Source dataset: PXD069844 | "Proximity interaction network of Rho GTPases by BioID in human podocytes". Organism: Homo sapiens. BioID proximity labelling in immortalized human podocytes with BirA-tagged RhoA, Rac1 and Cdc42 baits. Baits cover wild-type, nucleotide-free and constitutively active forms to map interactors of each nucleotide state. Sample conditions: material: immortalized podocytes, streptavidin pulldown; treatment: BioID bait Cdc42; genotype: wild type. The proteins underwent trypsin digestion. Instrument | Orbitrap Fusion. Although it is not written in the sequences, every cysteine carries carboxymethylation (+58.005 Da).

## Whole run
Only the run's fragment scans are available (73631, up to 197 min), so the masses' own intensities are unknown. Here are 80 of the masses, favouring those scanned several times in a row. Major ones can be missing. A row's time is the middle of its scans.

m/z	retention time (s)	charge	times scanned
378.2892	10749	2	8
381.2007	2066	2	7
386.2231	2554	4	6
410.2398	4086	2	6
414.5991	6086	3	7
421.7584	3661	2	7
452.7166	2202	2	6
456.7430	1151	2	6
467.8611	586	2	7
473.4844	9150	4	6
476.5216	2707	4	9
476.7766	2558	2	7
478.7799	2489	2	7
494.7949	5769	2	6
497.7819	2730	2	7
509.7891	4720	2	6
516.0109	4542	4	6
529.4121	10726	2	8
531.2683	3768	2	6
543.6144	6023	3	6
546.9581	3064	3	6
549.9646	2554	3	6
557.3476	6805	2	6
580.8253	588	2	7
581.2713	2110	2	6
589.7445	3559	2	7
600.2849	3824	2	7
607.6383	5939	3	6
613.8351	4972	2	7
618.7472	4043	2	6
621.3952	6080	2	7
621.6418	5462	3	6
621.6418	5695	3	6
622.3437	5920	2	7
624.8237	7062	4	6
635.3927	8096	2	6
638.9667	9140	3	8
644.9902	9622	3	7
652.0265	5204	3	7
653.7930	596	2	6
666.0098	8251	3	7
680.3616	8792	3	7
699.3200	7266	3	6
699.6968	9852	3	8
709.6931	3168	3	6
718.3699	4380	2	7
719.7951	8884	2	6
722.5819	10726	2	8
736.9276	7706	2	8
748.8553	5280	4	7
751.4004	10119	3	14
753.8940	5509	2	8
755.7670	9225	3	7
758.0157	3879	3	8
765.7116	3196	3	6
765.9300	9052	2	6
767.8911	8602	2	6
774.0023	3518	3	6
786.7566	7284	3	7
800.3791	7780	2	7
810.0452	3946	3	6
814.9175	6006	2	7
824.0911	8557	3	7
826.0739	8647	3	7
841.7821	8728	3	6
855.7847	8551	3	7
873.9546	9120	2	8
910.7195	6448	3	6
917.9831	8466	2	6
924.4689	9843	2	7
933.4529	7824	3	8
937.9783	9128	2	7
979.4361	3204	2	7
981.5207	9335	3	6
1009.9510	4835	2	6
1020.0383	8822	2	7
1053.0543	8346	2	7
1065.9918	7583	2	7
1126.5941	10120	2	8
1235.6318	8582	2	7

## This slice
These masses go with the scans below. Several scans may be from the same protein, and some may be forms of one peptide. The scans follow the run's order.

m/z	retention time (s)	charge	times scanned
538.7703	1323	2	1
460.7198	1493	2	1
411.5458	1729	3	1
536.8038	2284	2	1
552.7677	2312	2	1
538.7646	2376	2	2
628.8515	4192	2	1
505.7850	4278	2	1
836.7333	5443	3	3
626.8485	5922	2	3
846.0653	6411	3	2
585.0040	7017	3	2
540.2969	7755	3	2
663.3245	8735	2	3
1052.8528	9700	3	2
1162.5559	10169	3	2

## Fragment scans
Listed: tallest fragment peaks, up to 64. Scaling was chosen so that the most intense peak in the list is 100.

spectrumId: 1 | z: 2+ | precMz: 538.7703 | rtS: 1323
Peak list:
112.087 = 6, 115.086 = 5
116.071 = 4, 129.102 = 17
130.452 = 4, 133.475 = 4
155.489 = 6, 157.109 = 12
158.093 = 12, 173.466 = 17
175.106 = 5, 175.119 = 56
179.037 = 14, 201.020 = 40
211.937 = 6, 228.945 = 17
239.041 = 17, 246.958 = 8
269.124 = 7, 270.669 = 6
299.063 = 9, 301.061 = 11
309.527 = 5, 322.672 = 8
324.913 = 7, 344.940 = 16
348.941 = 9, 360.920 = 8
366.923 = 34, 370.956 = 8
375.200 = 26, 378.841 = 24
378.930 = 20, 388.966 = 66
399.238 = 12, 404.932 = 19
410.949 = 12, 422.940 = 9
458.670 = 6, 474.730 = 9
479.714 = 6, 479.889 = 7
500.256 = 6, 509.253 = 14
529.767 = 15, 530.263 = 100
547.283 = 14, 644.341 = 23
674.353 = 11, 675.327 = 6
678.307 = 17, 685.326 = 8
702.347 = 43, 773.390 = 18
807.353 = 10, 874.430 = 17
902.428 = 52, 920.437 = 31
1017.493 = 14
Assigned peaks:
R-NH3 immonium 112.087
y1-H2O 157.109
y1-NH3 158.093
y1 175.119
y3 375.200
b3 399.238
precursor-H2O 2+ 529.767
precursor-NH3 2+ 530.263
a6 674.353
y6 678.307
b6-NH3 685.326
b6 702.347
b7 773.390
y7 807.353
a8 874.430
b8 902.428
y8 920.437
Call: RLESSEAER (confidence 0.99)
Protein: Ankycorbin (RAI14, Q9P0K7)

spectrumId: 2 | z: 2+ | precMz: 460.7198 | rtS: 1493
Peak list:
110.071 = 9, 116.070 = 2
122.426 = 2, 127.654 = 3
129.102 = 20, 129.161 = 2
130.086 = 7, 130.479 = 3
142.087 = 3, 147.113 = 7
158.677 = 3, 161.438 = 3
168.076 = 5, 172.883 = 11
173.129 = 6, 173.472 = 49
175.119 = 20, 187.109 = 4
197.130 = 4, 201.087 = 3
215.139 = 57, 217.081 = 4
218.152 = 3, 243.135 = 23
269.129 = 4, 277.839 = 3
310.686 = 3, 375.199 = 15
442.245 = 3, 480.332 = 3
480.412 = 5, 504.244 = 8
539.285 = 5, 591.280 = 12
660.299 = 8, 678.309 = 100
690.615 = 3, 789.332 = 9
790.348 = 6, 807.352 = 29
Relative to scan 1, this peptide measures about 156.10 Da lighter. The peaks in common include that scan's y1, y3, y6 and y7. Moved by the same mass: scan 1's b3 to 243.135 (b2 here).
Assigned peaks:
y1 175.119
int. EA 201.087
a2 215.139
int. ES 217.081
b2 243.135
y3 375.199
y4 504.244
y5 591.280
y6-H2O 660.299
y6 678.309
y7-H2O 789.332
y7 807.352
Call: LESSEAER (confidence 0.99)
Protein: Ankycorbin (RAI14, Q9P0K7)

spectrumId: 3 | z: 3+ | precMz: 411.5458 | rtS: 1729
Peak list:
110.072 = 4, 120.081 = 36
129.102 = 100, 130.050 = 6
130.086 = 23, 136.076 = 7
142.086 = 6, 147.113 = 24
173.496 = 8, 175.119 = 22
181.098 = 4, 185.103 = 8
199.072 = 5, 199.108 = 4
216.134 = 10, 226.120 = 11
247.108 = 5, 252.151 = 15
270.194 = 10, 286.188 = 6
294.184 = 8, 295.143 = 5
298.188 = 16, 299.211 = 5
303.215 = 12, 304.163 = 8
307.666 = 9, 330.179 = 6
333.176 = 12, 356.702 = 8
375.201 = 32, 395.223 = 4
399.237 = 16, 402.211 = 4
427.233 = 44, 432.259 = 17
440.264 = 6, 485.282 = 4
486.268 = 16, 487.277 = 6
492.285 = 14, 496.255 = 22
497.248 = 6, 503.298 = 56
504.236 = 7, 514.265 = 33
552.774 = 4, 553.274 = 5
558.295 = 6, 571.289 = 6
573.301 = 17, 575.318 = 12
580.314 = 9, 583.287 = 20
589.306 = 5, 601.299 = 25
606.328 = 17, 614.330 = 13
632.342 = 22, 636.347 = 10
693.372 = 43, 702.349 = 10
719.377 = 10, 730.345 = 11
Assigned peaks:
y1-H2O 129.102
y1-NH3 130.086
y1 147.113
b1 185.103
y4 2+ 252.151
a2 270.194
y2-NH3 286.188
b2 298.188
y2 303.215
y5-H2O 2+ 307.666
a3 399.237
b3 427.233
y3 432.259
y4-H2O 485.282
y4-NH3 486.268
b4-H2O 496.255
b4-NH3 497.248
y4 503.298
b4 514.265
a5 573.301
b5-H2O 583.287
b5 601.299
y5-H2O 614.330
y5 632.342
y6-NH3 702.349
y6 719.377
b6 730.345
Call: (+27.99)-RLESSEAERK (confidence 0.85)
Protein: Ankycorbin (RAI14, Q9P0K7)

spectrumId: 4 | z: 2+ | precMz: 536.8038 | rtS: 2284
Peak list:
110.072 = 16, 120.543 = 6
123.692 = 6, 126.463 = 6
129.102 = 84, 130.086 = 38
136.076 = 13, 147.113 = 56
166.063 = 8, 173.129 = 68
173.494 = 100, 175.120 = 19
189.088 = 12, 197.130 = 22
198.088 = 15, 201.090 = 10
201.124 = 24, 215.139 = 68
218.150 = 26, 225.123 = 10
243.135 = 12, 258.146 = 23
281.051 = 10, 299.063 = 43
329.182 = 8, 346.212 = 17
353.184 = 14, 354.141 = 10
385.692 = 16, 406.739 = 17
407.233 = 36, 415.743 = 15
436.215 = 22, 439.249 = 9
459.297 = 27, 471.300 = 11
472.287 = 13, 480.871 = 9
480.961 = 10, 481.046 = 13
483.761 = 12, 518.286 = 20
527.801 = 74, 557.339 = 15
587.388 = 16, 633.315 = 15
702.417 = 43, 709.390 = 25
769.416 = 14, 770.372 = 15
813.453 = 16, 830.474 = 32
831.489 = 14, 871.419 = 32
Assigned peaks:
y1-H2O 129.102
y1-NH3 130.086
y1 147.113
y2-NH3 201.124
a2 215.139
y2 218.150
b2-H2O 225.123
b2 243.135
y3-NH3 329.182
y3 346.212
b3-H2O 353.184
y7-H2O 2+ 406.739
y7-NH3 2+ 407.233
y7 2+ 415.743
y4 459.297
y8 2+ 472.287
precursor-H2O 2+ 527.801
y5 587.388
y6 702.417
b6-H2O 709.390
y7-NH3 813.453
y7 830.474
Call: ELQDKLQAK (confidence 0.99)
Protein: Ankycorbin (RAI14, Q9P0K7)
Apparently also in the isolation window: SITHDIEEK, 2+, precursor 536.27. Ions: y4 518.286, y5 633.315, y6 770.372, y7 871.419

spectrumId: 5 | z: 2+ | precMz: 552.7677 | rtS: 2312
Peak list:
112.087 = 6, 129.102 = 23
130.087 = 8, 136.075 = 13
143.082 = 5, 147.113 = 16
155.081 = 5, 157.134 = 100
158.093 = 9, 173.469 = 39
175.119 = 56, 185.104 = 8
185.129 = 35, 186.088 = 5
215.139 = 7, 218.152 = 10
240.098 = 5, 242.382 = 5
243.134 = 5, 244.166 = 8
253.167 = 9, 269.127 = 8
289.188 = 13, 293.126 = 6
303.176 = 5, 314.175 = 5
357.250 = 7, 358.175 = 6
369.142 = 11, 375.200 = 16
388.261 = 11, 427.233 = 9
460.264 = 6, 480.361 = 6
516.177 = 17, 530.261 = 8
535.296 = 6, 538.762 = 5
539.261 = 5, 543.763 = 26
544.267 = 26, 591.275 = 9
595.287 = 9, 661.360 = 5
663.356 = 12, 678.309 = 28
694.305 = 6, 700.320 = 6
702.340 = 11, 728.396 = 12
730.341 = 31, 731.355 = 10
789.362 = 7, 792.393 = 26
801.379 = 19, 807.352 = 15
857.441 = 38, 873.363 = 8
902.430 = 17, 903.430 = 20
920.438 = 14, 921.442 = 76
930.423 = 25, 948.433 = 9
Compared with scan 1, this peptide measures about 27.99 Da heavier. Shared peaks include scan 1's y1, y3, y6, y7 and y8. Moved by the same mass: that scan's b3 to 427.233, b6 to 730.341, b7 to 801.379, b8 to 930.423.
Assigned peaks:
R-NH3 immonium 112.087
y1-NH3 158.093
y1 175.119
b1 185.104
y3-NH3 358.175
y3 375.200
b3 427.233
precursor-H2O 2+ 543.763
precursor-H2O 2+ 13C 544.267
y5 591.275
y6 678.309
b6 730.341
b7 801.379
y7 807.352
y8-H2O 902.430
y8 920.438
b8 930.423
Call: (+27.99)-RLESSEAER (confidence 0.80)
Protein: Ankycorbin (RAI14, Q9P0K7), if the peptide is right

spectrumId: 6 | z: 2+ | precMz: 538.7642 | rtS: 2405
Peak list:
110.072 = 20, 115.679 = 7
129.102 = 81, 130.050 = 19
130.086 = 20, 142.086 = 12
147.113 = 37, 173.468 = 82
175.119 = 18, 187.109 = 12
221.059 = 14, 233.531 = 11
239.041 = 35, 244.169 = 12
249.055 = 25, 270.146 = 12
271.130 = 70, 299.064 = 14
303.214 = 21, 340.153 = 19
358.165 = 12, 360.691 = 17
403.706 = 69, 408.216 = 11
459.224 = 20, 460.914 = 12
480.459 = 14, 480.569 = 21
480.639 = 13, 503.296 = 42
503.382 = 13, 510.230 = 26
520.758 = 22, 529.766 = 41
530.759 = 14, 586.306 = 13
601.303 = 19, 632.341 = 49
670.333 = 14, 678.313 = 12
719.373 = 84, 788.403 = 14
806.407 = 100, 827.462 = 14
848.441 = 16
Against scan 3, this peptide measures about 156.10 Da lighter. The peaks in common include that scan's y1, y2, y4, y5 and y6. Shifted by that mass: scan 3's b2 to 142.086 (b1 here), b3 to 271.130 (b2 here), b4 to 358.165 (b3 here).
Assigned peaks:
y1-H2O 129.102
y1-NH3 130.086
b1 142.086
y1 147.113
b2 271.130
y2 303.214
b3-H2O 340.153
b3 358.165
y7 2+ 403.706
y8-H2O 2+ 459.224
y4 503.296
precursor-H2O 2+ 529.766
y5 632.341
y6 719.373
y7-H2O 788.403
y7 806.407
Call: (+27.99)-LESSEAERK (confidence 0.90)
Protein: Ankycorbin (RAI14, Q9P0K7)

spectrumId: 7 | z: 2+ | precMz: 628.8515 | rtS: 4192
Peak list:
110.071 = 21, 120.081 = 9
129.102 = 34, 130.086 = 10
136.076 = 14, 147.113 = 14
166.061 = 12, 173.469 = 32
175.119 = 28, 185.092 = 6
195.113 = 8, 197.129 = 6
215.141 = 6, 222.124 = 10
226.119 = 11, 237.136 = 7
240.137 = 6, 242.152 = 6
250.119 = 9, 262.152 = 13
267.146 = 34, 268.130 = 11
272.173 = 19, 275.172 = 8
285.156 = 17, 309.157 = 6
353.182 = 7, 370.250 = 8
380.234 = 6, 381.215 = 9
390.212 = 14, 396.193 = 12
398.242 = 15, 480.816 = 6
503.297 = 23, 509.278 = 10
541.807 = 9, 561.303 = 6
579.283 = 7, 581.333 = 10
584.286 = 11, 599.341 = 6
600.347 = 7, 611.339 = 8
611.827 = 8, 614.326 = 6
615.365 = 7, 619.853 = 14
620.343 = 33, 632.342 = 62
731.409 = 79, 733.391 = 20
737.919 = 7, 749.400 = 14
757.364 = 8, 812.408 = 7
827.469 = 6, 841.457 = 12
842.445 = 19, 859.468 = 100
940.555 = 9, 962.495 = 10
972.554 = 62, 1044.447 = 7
Assigned peaks:
a1 129.102
y1 175.119
int. QL 242.152
y2 262.152
b2-H2O 267.146
b2-NH3 268.130
b2 285.156
a3 370.250
b3-H2O 380.234
b3-NH3 381.215
y3 390.212
b3 398.242
y4 503.297
b4-NH3 509.278
y9-H2O 2+ 541.807
y5-H2O 614.326
precursor-H2O 2+ 619.853
precursor-NH3 2+ 620.343
y5 632.342
y6 731.409
y7-H2O 841.457
y7-NH3 842.445
y7 859.468
y8 972.554
Call: (+27.99)-KQLQVELQSR (confidence 0.70); or K(+27.99)QLQVELQSR (confidence 0.15)
Positional isomers that this scan does not fully resolve.
Protein: Ankycorbin (RAI14, Q9P0K7)

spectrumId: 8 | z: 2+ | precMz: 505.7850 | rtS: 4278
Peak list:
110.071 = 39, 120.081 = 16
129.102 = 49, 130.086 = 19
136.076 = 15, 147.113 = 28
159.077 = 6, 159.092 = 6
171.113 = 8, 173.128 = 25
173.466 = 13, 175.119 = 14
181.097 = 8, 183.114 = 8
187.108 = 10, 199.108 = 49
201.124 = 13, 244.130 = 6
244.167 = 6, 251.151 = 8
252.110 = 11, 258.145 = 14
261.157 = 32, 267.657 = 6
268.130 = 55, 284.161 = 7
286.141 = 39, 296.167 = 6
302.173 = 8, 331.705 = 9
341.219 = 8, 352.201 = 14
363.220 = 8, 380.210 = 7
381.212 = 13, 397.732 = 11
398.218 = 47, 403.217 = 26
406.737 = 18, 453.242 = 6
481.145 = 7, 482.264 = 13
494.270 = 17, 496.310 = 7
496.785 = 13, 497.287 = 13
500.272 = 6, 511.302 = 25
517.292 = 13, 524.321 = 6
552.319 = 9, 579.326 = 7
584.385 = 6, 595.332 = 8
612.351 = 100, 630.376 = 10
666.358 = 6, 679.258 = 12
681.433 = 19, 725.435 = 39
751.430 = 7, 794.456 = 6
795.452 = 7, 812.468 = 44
Assigned peaks:
H immonium 110.071
y1-H2O 129.102
y1-NH3 130.086
y1 147.113
int. AS 159.077
a2 171.113
int. SL-CO 173.128
b2-H2O 181.097
int. SL-H2O 183.114
b2 199.108
int. SL 201.124
y2-NH3 244.130
int. LH 251.151
int. HN 252.110
a3 258.145
y2 261.157
b3-H2O 268.130
int. SLT-H2O 284.161
b3 286.141
int. SLT 302.173
int. TLH 352.201
y6 2+ 363.220
b4-H2O 381.212
y7-H2O 2+ 397.732
y3 398.218
y7 2+ 406.737
b5-H2O 482.264
y4-NH3 494.270
precursor-H2O 2+ 496.785
precursor-H2O 2+ 13C 497.287
b5 500.272
y4 511.302
y5 612.351
y6 725.435
y7-H2O 794.456
y7 812.468
Call: (+27.99)-VASLTLHNK (confidence 0.90)
Protein: Ankycorbin (RAI14, Q9P0K7)

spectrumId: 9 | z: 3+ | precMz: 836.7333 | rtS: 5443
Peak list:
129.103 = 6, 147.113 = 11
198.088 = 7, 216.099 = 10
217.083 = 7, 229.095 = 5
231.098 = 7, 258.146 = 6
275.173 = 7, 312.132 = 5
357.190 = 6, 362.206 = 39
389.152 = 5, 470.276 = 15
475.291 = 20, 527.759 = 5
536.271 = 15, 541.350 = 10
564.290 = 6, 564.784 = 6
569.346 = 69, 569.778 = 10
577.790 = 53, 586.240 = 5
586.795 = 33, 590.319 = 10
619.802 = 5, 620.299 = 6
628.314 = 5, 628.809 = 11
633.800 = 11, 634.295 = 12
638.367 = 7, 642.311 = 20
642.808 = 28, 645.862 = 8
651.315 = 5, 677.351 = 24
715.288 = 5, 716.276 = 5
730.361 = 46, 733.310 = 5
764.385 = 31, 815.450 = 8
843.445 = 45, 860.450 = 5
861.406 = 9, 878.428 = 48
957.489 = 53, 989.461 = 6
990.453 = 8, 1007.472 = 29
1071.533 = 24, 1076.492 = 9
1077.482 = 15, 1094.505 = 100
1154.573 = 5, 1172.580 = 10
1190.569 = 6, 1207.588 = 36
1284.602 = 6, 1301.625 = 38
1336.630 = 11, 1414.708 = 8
Assigned peaks:
y1-H2O 129.103
y1 147.113
int. NT-H2O 198.088
int. NT 216.099
int. SE 217.083
int. NN 229.095
int. TE 231.098
y2-NH3 258.146
y2 275.173
b3 357.190
y3 362.206
int. CLN 389.152
b4 470.276
y4 475.291
b9-NH3 2+ 527.759
b9 2+ 536.271
a5 541.350
b5 569.346
b10-H2O 2+ 577.790
b10 2+ 586.795
y5 590.319
b11-H2O 2+ 642.311
b11-NH3 2+ 642.808
b11 2+ 651.315
y6 677.351
b6 730.361
y7 764.385
a7 815.450
b7 843.445
y8-NH3 861.406
y8 878.428
b8 957.489
y9-H2O 989.461
y9-NH3 990.453
y9 1007.472
b9 1071.533
y10-H2O 1076.492
y10-NH3 1077.482
y10 1094.505
b10-H2O 1154.573
b10 1172.580
y11-NH3 1190.569
y11 1207.588
b11-NH3 1284.602
b11 1301.625
y12 1336.630
b12 1414.708
Call: RAELVCLNNTEISENSSDLSQK (confidence 0.99)
Protein: Ankycorbin (RAI14, Q9P0K7)

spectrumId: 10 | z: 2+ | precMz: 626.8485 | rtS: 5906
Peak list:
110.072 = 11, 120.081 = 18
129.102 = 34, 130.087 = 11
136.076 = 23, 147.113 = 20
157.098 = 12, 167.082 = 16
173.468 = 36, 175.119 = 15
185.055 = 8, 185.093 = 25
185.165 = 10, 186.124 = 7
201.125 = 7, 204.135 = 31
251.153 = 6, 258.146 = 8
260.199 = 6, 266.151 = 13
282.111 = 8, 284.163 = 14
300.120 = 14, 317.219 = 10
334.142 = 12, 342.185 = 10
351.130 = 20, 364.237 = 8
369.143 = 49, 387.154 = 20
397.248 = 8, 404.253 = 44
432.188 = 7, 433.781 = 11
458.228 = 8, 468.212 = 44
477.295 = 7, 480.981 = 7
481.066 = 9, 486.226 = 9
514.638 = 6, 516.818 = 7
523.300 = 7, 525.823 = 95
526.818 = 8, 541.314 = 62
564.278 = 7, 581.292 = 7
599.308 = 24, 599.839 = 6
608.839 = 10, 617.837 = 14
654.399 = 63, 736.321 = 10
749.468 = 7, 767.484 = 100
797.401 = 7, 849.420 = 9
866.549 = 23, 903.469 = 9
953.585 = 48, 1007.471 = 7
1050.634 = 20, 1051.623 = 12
Assigned peaks:
H immonium 110.072
y1-H2O 129.102
y1-NH3 130.087
y1 147.113
int. SP-CO 157.098
int. SP-H2O 167.082
b2-H2O 185.055
int. SP 185.093
y2-H2O 186.124
int. SL 201.125
y2 204.135
int. IH 251.153
int. SLG 258.146
int. PSV-H2O 266.151
b3-H2O 282.111
int. PSV 284.163
b3 300.120
y3 317.219
int. LIH 364.237
b4-H2O 369.143
b4 387.154
int. PSVL 397.248
y4 404.253
y8 2+ 433.781
a5 458.228
b5-H2O 468.212
y9 2+ 477.295
b5 486.226
y10-H2O 2+ 516.818
y5-H2O 523.300
y10 2+ 525.823
y5 541.314
b6-H2O 581.292
b6 599.308
y6 654.399
y7-H2O 749.468
y7 767.484
y8 866.549
y9 953.585
y10 1050.634
Call: (+27.99)-SSPSVLIHSLGK (confidence 0.80); or S(+27.99)SPSVLIHSLGK (confidence 0.05); or SS(+27.99)PSVLIHSLGK (confidence 0.05)
Positional isomers that this scan does not fully resolve.
Protein: Ankycorbin (RAI14, Q9P0K7)

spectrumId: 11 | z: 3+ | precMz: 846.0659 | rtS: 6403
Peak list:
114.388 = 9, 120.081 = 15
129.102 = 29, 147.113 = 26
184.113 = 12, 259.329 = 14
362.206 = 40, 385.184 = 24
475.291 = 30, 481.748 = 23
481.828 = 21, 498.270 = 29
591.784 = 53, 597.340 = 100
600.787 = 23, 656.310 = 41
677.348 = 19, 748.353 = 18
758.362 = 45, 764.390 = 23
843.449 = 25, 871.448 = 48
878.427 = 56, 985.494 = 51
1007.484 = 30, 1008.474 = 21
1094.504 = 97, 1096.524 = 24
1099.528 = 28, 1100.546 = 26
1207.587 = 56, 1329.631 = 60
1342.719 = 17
Relative to scan 9, this peptide measures about 28.00 Da heavier. Recurring here: that scan's y3, y4, y6, y7, y8, y9, y10 and y11. Moved by the same mass: that scan's b3 to 385.184, b4 to 498.270, b5 to 597.340, b6 to 758.362, b7 to 871.448.
Assigned peaks:
y1-H2O 129.102
y1 147.113
y3 362.206
b3 385.184
y4 475.291
b4 498.270
b10-H2O 2+ 591.784
b5 597.340
b10 2+ 600.787
b11-H2O 2+ 656.310
y6 677.348
b6 758.362
y7 764.390
a7 843.449
b7 871.448
y8 878.427
b8 985.494
y9 1007.484
y10 1094.504
b9 1099.528
y11 1207.587
b11 1329.631
Call: (+27.99)-RAELVCLNNTEISENSSDLSQK (confidence 0.80)
Protein: Ankycorbin (RAI14, Q9P0K7), if the peptide is right

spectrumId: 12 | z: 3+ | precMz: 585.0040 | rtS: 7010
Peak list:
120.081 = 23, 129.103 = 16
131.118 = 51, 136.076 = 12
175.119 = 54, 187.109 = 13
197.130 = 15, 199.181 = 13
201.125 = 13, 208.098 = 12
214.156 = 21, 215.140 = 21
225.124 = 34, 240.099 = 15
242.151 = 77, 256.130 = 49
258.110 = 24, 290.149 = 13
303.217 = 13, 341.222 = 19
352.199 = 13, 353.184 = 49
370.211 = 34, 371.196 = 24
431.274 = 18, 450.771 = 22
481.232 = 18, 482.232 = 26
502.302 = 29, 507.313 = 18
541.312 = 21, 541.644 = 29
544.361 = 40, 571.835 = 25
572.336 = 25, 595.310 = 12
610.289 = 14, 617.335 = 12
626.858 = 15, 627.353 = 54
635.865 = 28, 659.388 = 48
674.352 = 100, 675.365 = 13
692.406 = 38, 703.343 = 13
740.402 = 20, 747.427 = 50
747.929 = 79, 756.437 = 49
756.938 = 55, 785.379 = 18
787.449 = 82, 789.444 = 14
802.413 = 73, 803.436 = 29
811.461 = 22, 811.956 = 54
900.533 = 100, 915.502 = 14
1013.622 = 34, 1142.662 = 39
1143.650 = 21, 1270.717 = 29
Assigned peaks:
y1 175.119
a2 214.156
b2-NH3 225.124
int. QE-H2O 240.099
b2 242.151
int. QE 258.110
y2 303.217
b3-H2O 352.199
b3-NH3 353.184
b3 370.211
int. LQE 371.196
y3 431.274
y7 2+ 450.771
y8 2+ 507.313
y4 544.361
y9 2+ 571.835
y9 2+ 13C 572.336
y10-H2O 2+ 626.858
y10-NH3 2+ 627.353
y10 2+ 635.865
y5 659.388
y11 2+ 692.406
b6 740.402
y12-H2O 2+ 747.427
y12-NH3 2+ 747.929
y12 2+ 756.437
y12 2+ 13C 756.938
y6 787.449
y13-H2O 2+ 811.461
y13-NH3 2+ 811.956
y7 900.533
y8 1013.622
y9 1142.662
y10 1270.717
Call: IQQLQEILQDLQKR (confidence 0.99)
Protein: Ankycorbin (RAI14, Q9P0K7)

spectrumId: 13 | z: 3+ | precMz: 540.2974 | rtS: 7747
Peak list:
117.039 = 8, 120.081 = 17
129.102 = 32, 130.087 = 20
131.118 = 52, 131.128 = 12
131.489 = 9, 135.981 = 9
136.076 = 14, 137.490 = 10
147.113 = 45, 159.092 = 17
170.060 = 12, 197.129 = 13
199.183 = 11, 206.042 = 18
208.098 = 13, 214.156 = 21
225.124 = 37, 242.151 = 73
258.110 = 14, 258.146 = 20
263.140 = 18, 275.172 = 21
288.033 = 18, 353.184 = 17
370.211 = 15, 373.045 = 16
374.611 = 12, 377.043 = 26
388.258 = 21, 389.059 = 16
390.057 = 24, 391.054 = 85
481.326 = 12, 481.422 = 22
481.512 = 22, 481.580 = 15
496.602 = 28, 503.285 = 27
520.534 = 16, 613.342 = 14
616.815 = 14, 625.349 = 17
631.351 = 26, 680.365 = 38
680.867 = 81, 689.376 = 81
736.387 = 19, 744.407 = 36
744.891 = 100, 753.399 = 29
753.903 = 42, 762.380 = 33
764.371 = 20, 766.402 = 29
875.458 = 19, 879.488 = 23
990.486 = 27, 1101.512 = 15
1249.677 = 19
Relative to scan 12, the neutral mass is about 134.12 Da lighter. Recurring here: scan 12's b2 and b3. Shifted by that mass, divided by the ion's charge: that scan's y11 2+ to 625.349 (y10 2+ here), y12 2+ to 689.376 (y11 2+ here).
Assigned peaks:
y1-H2O 129.102
y1-NH3 130.087
y1 147.113
a2 214.156
b2-NH3 225.124
b2 242.151
y2-NH3 258.146
y2 275.172
b3-NH3 353.184
b3 370.211
y3 388.258
y4 503.285
y5-H2O 613.342
y10 2+ 625.349
y5 631.351
y11-H2O 2+ 680.365
y11-NH3 2+ 680.867
y11 2+ 689.376
y12-H2O 2+ 744.407
y12-NH3 2+ 744.891
y12 2+ 753.399
y12 2+ 13C 753.903
b6 762.380
b7 875.458
y10 1249.677
Call: IQQLQEILQDLQK + a sodium ion in place of a proton (+21.982 Da) (site open) (confidence 0.90)
Protein: Ankycorbin (RAI14, Q9P0K7)

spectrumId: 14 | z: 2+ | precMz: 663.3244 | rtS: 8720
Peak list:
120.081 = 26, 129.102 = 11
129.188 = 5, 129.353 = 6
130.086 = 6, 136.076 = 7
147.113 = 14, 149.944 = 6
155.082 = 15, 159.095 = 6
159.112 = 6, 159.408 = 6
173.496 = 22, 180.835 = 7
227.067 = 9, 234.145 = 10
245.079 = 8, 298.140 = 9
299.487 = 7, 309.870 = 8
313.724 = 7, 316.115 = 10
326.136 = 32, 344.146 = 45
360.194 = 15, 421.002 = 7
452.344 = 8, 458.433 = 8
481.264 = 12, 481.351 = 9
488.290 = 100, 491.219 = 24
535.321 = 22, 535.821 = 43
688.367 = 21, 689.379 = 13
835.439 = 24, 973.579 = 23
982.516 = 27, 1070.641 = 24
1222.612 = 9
Assigned peaks:
F immonium 120.081
y1-H2O 129.102
y1-NH3 130.086
y1 147.113
b2-H2O 227.067
b2 245.079
int. AEP 298.140
b3-H2O 326.136
b3 344.146
y4 488.290
b4 491.219
y6 688.367
y7 835.439
y8 982.516
Call: (+27.99)-ESVFFAEPPFK (confidence 0.80); or ES(+27.99)VFFAEPPFK (confidence 0.05)
Positional isomers that this scan does not fully resolve.
Protein: Ankycorbin (RAI14, Q9P0K7)

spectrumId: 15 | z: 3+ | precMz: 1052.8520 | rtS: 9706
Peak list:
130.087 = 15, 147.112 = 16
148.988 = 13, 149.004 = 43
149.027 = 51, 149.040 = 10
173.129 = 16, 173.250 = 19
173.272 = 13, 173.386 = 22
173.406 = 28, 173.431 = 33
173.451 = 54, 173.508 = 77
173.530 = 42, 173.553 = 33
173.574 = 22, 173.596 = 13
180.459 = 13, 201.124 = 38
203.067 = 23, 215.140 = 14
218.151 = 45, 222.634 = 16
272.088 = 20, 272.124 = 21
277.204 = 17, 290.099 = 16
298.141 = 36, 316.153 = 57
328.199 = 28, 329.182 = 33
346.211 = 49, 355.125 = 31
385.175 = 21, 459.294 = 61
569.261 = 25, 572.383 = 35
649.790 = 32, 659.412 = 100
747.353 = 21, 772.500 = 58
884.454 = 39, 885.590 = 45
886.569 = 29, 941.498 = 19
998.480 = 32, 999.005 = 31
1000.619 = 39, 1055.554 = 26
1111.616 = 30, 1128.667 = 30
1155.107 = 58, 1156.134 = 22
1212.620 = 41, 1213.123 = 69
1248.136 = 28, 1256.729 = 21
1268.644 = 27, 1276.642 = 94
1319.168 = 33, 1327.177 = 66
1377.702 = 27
Assigned peaks:
y1-NH3 130.087
y1 147.112
a2 173.129
b2 201.124
int. SD 203.067
y2 218.151
int. SDS-H2O 272.088
int. SDS 290.099
b3-H2O 298.141
b3 316.153
y3-H2O 328.199
y3-NH3 329.182
y3 346.211
b4-H2O 385.175
y4 459.294
y5 572.383
y6 659.412
y7 772.500
y16 2+ 884.454
y8 885.590
y9 1000.619
y10 1128.667
y21 2+ 1155.107
y22 2+ 1212.620
y22 2+ 13C 1213.123
y23 2+ 1248.136
y11 1256.729
y24 2+ 1276.642
y25 2+ 1327.177
y26 2+ 1377.702
Call: LSDSTTGADSLLDISSEADQQDLLSLLQAK with a sodium ion in place of a proton (+21.982 Da); the site is not settled (confidence 0.90)
Protein: Ankycorbin (RAI14, Q9P0K7)

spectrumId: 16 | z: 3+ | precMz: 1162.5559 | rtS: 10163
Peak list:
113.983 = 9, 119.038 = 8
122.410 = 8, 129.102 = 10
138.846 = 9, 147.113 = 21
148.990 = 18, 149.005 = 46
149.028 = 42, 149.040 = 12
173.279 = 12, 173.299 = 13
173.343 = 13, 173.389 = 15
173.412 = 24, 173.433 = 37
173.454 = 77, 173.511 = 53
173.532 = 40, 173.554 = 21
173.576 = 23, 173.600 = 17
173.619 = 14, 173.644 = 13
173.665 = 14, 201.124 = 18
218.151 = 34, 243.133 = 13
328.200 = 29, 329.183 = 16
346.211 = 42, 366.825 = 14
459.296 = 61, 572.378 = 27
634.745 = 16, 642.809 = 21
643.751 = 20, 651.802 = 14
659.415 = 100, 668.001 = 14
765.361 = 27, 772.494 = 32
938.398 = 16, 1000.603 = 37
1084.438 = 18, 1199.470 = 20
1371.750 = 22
Assigned peaks:
y1-H2O 129.102
y1 147.113
y2-NH3 201.124
y2 218.151
y3-H2O 328.200
y3-NH3 329.183
y3 346.211
y4 459.296
y5 572.378
b12-H2O 2+ 634.745
b12 2+ 643.751
y6 659.415
b15-H3PO4 2+ 765.361
y7 772.494
y9 1000.603
b10 1084.438
b11 1199.470
y12 1371.750
Call: DRLSDS(+79.97)TTGADSLLDISSEADQQDLLSLLQAK (confidence 0.35); or DRLS(+79.97)DSTTGADSLLDISSEADQQDLLSLLQAK (confidence 0.30); or DRLSDST(+79.97)TGADSLLDISSEADQQDLLSLLQAK (confidence 0.10); or DRLSDSTT(+79.97)GADSLLDISSEADQQDLLSLLQAK (confidence 0.10)
Positional isomers that this scan does not fully resolve.
Protein: Ankycorbin (RAI14, Q9P0K7)

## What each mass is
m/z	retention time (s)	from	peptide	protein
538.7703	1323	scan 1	RLESSEAER	RAI14
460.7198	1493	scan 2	LESSEAER	RAI14
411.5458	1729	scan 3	(+27.99)-RLESSEAERK	RAI14
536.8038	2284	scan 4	ELQDKLQAK	RAI14
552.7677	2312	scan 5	(+27.99)-RLESSEAER (uncertain)	RAI14, if the peptide is right
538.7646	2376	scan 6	(+27.99)-LESSEAERK	RAI14
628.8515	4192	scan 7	(+27.99)-KQLQVELQSR (site uncertain)	RAI14
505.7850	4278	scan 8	(+27.99)-VASLTLHNK	RAI14
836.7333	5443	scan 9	RAELVCLNNTEISENSSDLSQK	RAI14
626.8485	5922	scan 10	(+27.99)-SSPSVLIHSLGK (site uncertain)	RAI14
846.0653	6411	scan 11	(+27.99)-RAELVCLNNTEISENSSDLSQK (uncertain)	RAI14, if the peptide is right
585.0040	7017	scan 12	IQQLQEILQDLQKR	RAI14
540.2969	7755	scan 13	IQQLQEILQDLQK plus a sodium ion in place of a proton (+21.982 Da), site not determined	RAI14
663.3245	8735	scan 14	(+27.99)-ESVFFAEPPFK (site uncertain)	RAI14
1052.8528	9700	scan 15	LSDSTTGADSLLDISSEADQQDLLSLLQAK and a sodium ion in place of a proton (+21.982 Da), position not fixed by the fragments	RAI14
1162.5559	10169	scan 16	DRLSDS(+79.97)TTGADSLLDISSEADQQDLLSLLQAK (site uncertain)	RAI14

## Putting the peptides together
- Scans 1, 2, 3, 4, 6, 7, 8, 9, 10, 12, 13, 14, 15 and 16: 14 peptides of Ankycorbin (RAI14, Q9P0K7). These scans cover residues 303-313, 324-373, 411-422 and 431-484 of its 980 residues. Scans 5 and 11 may belong here too.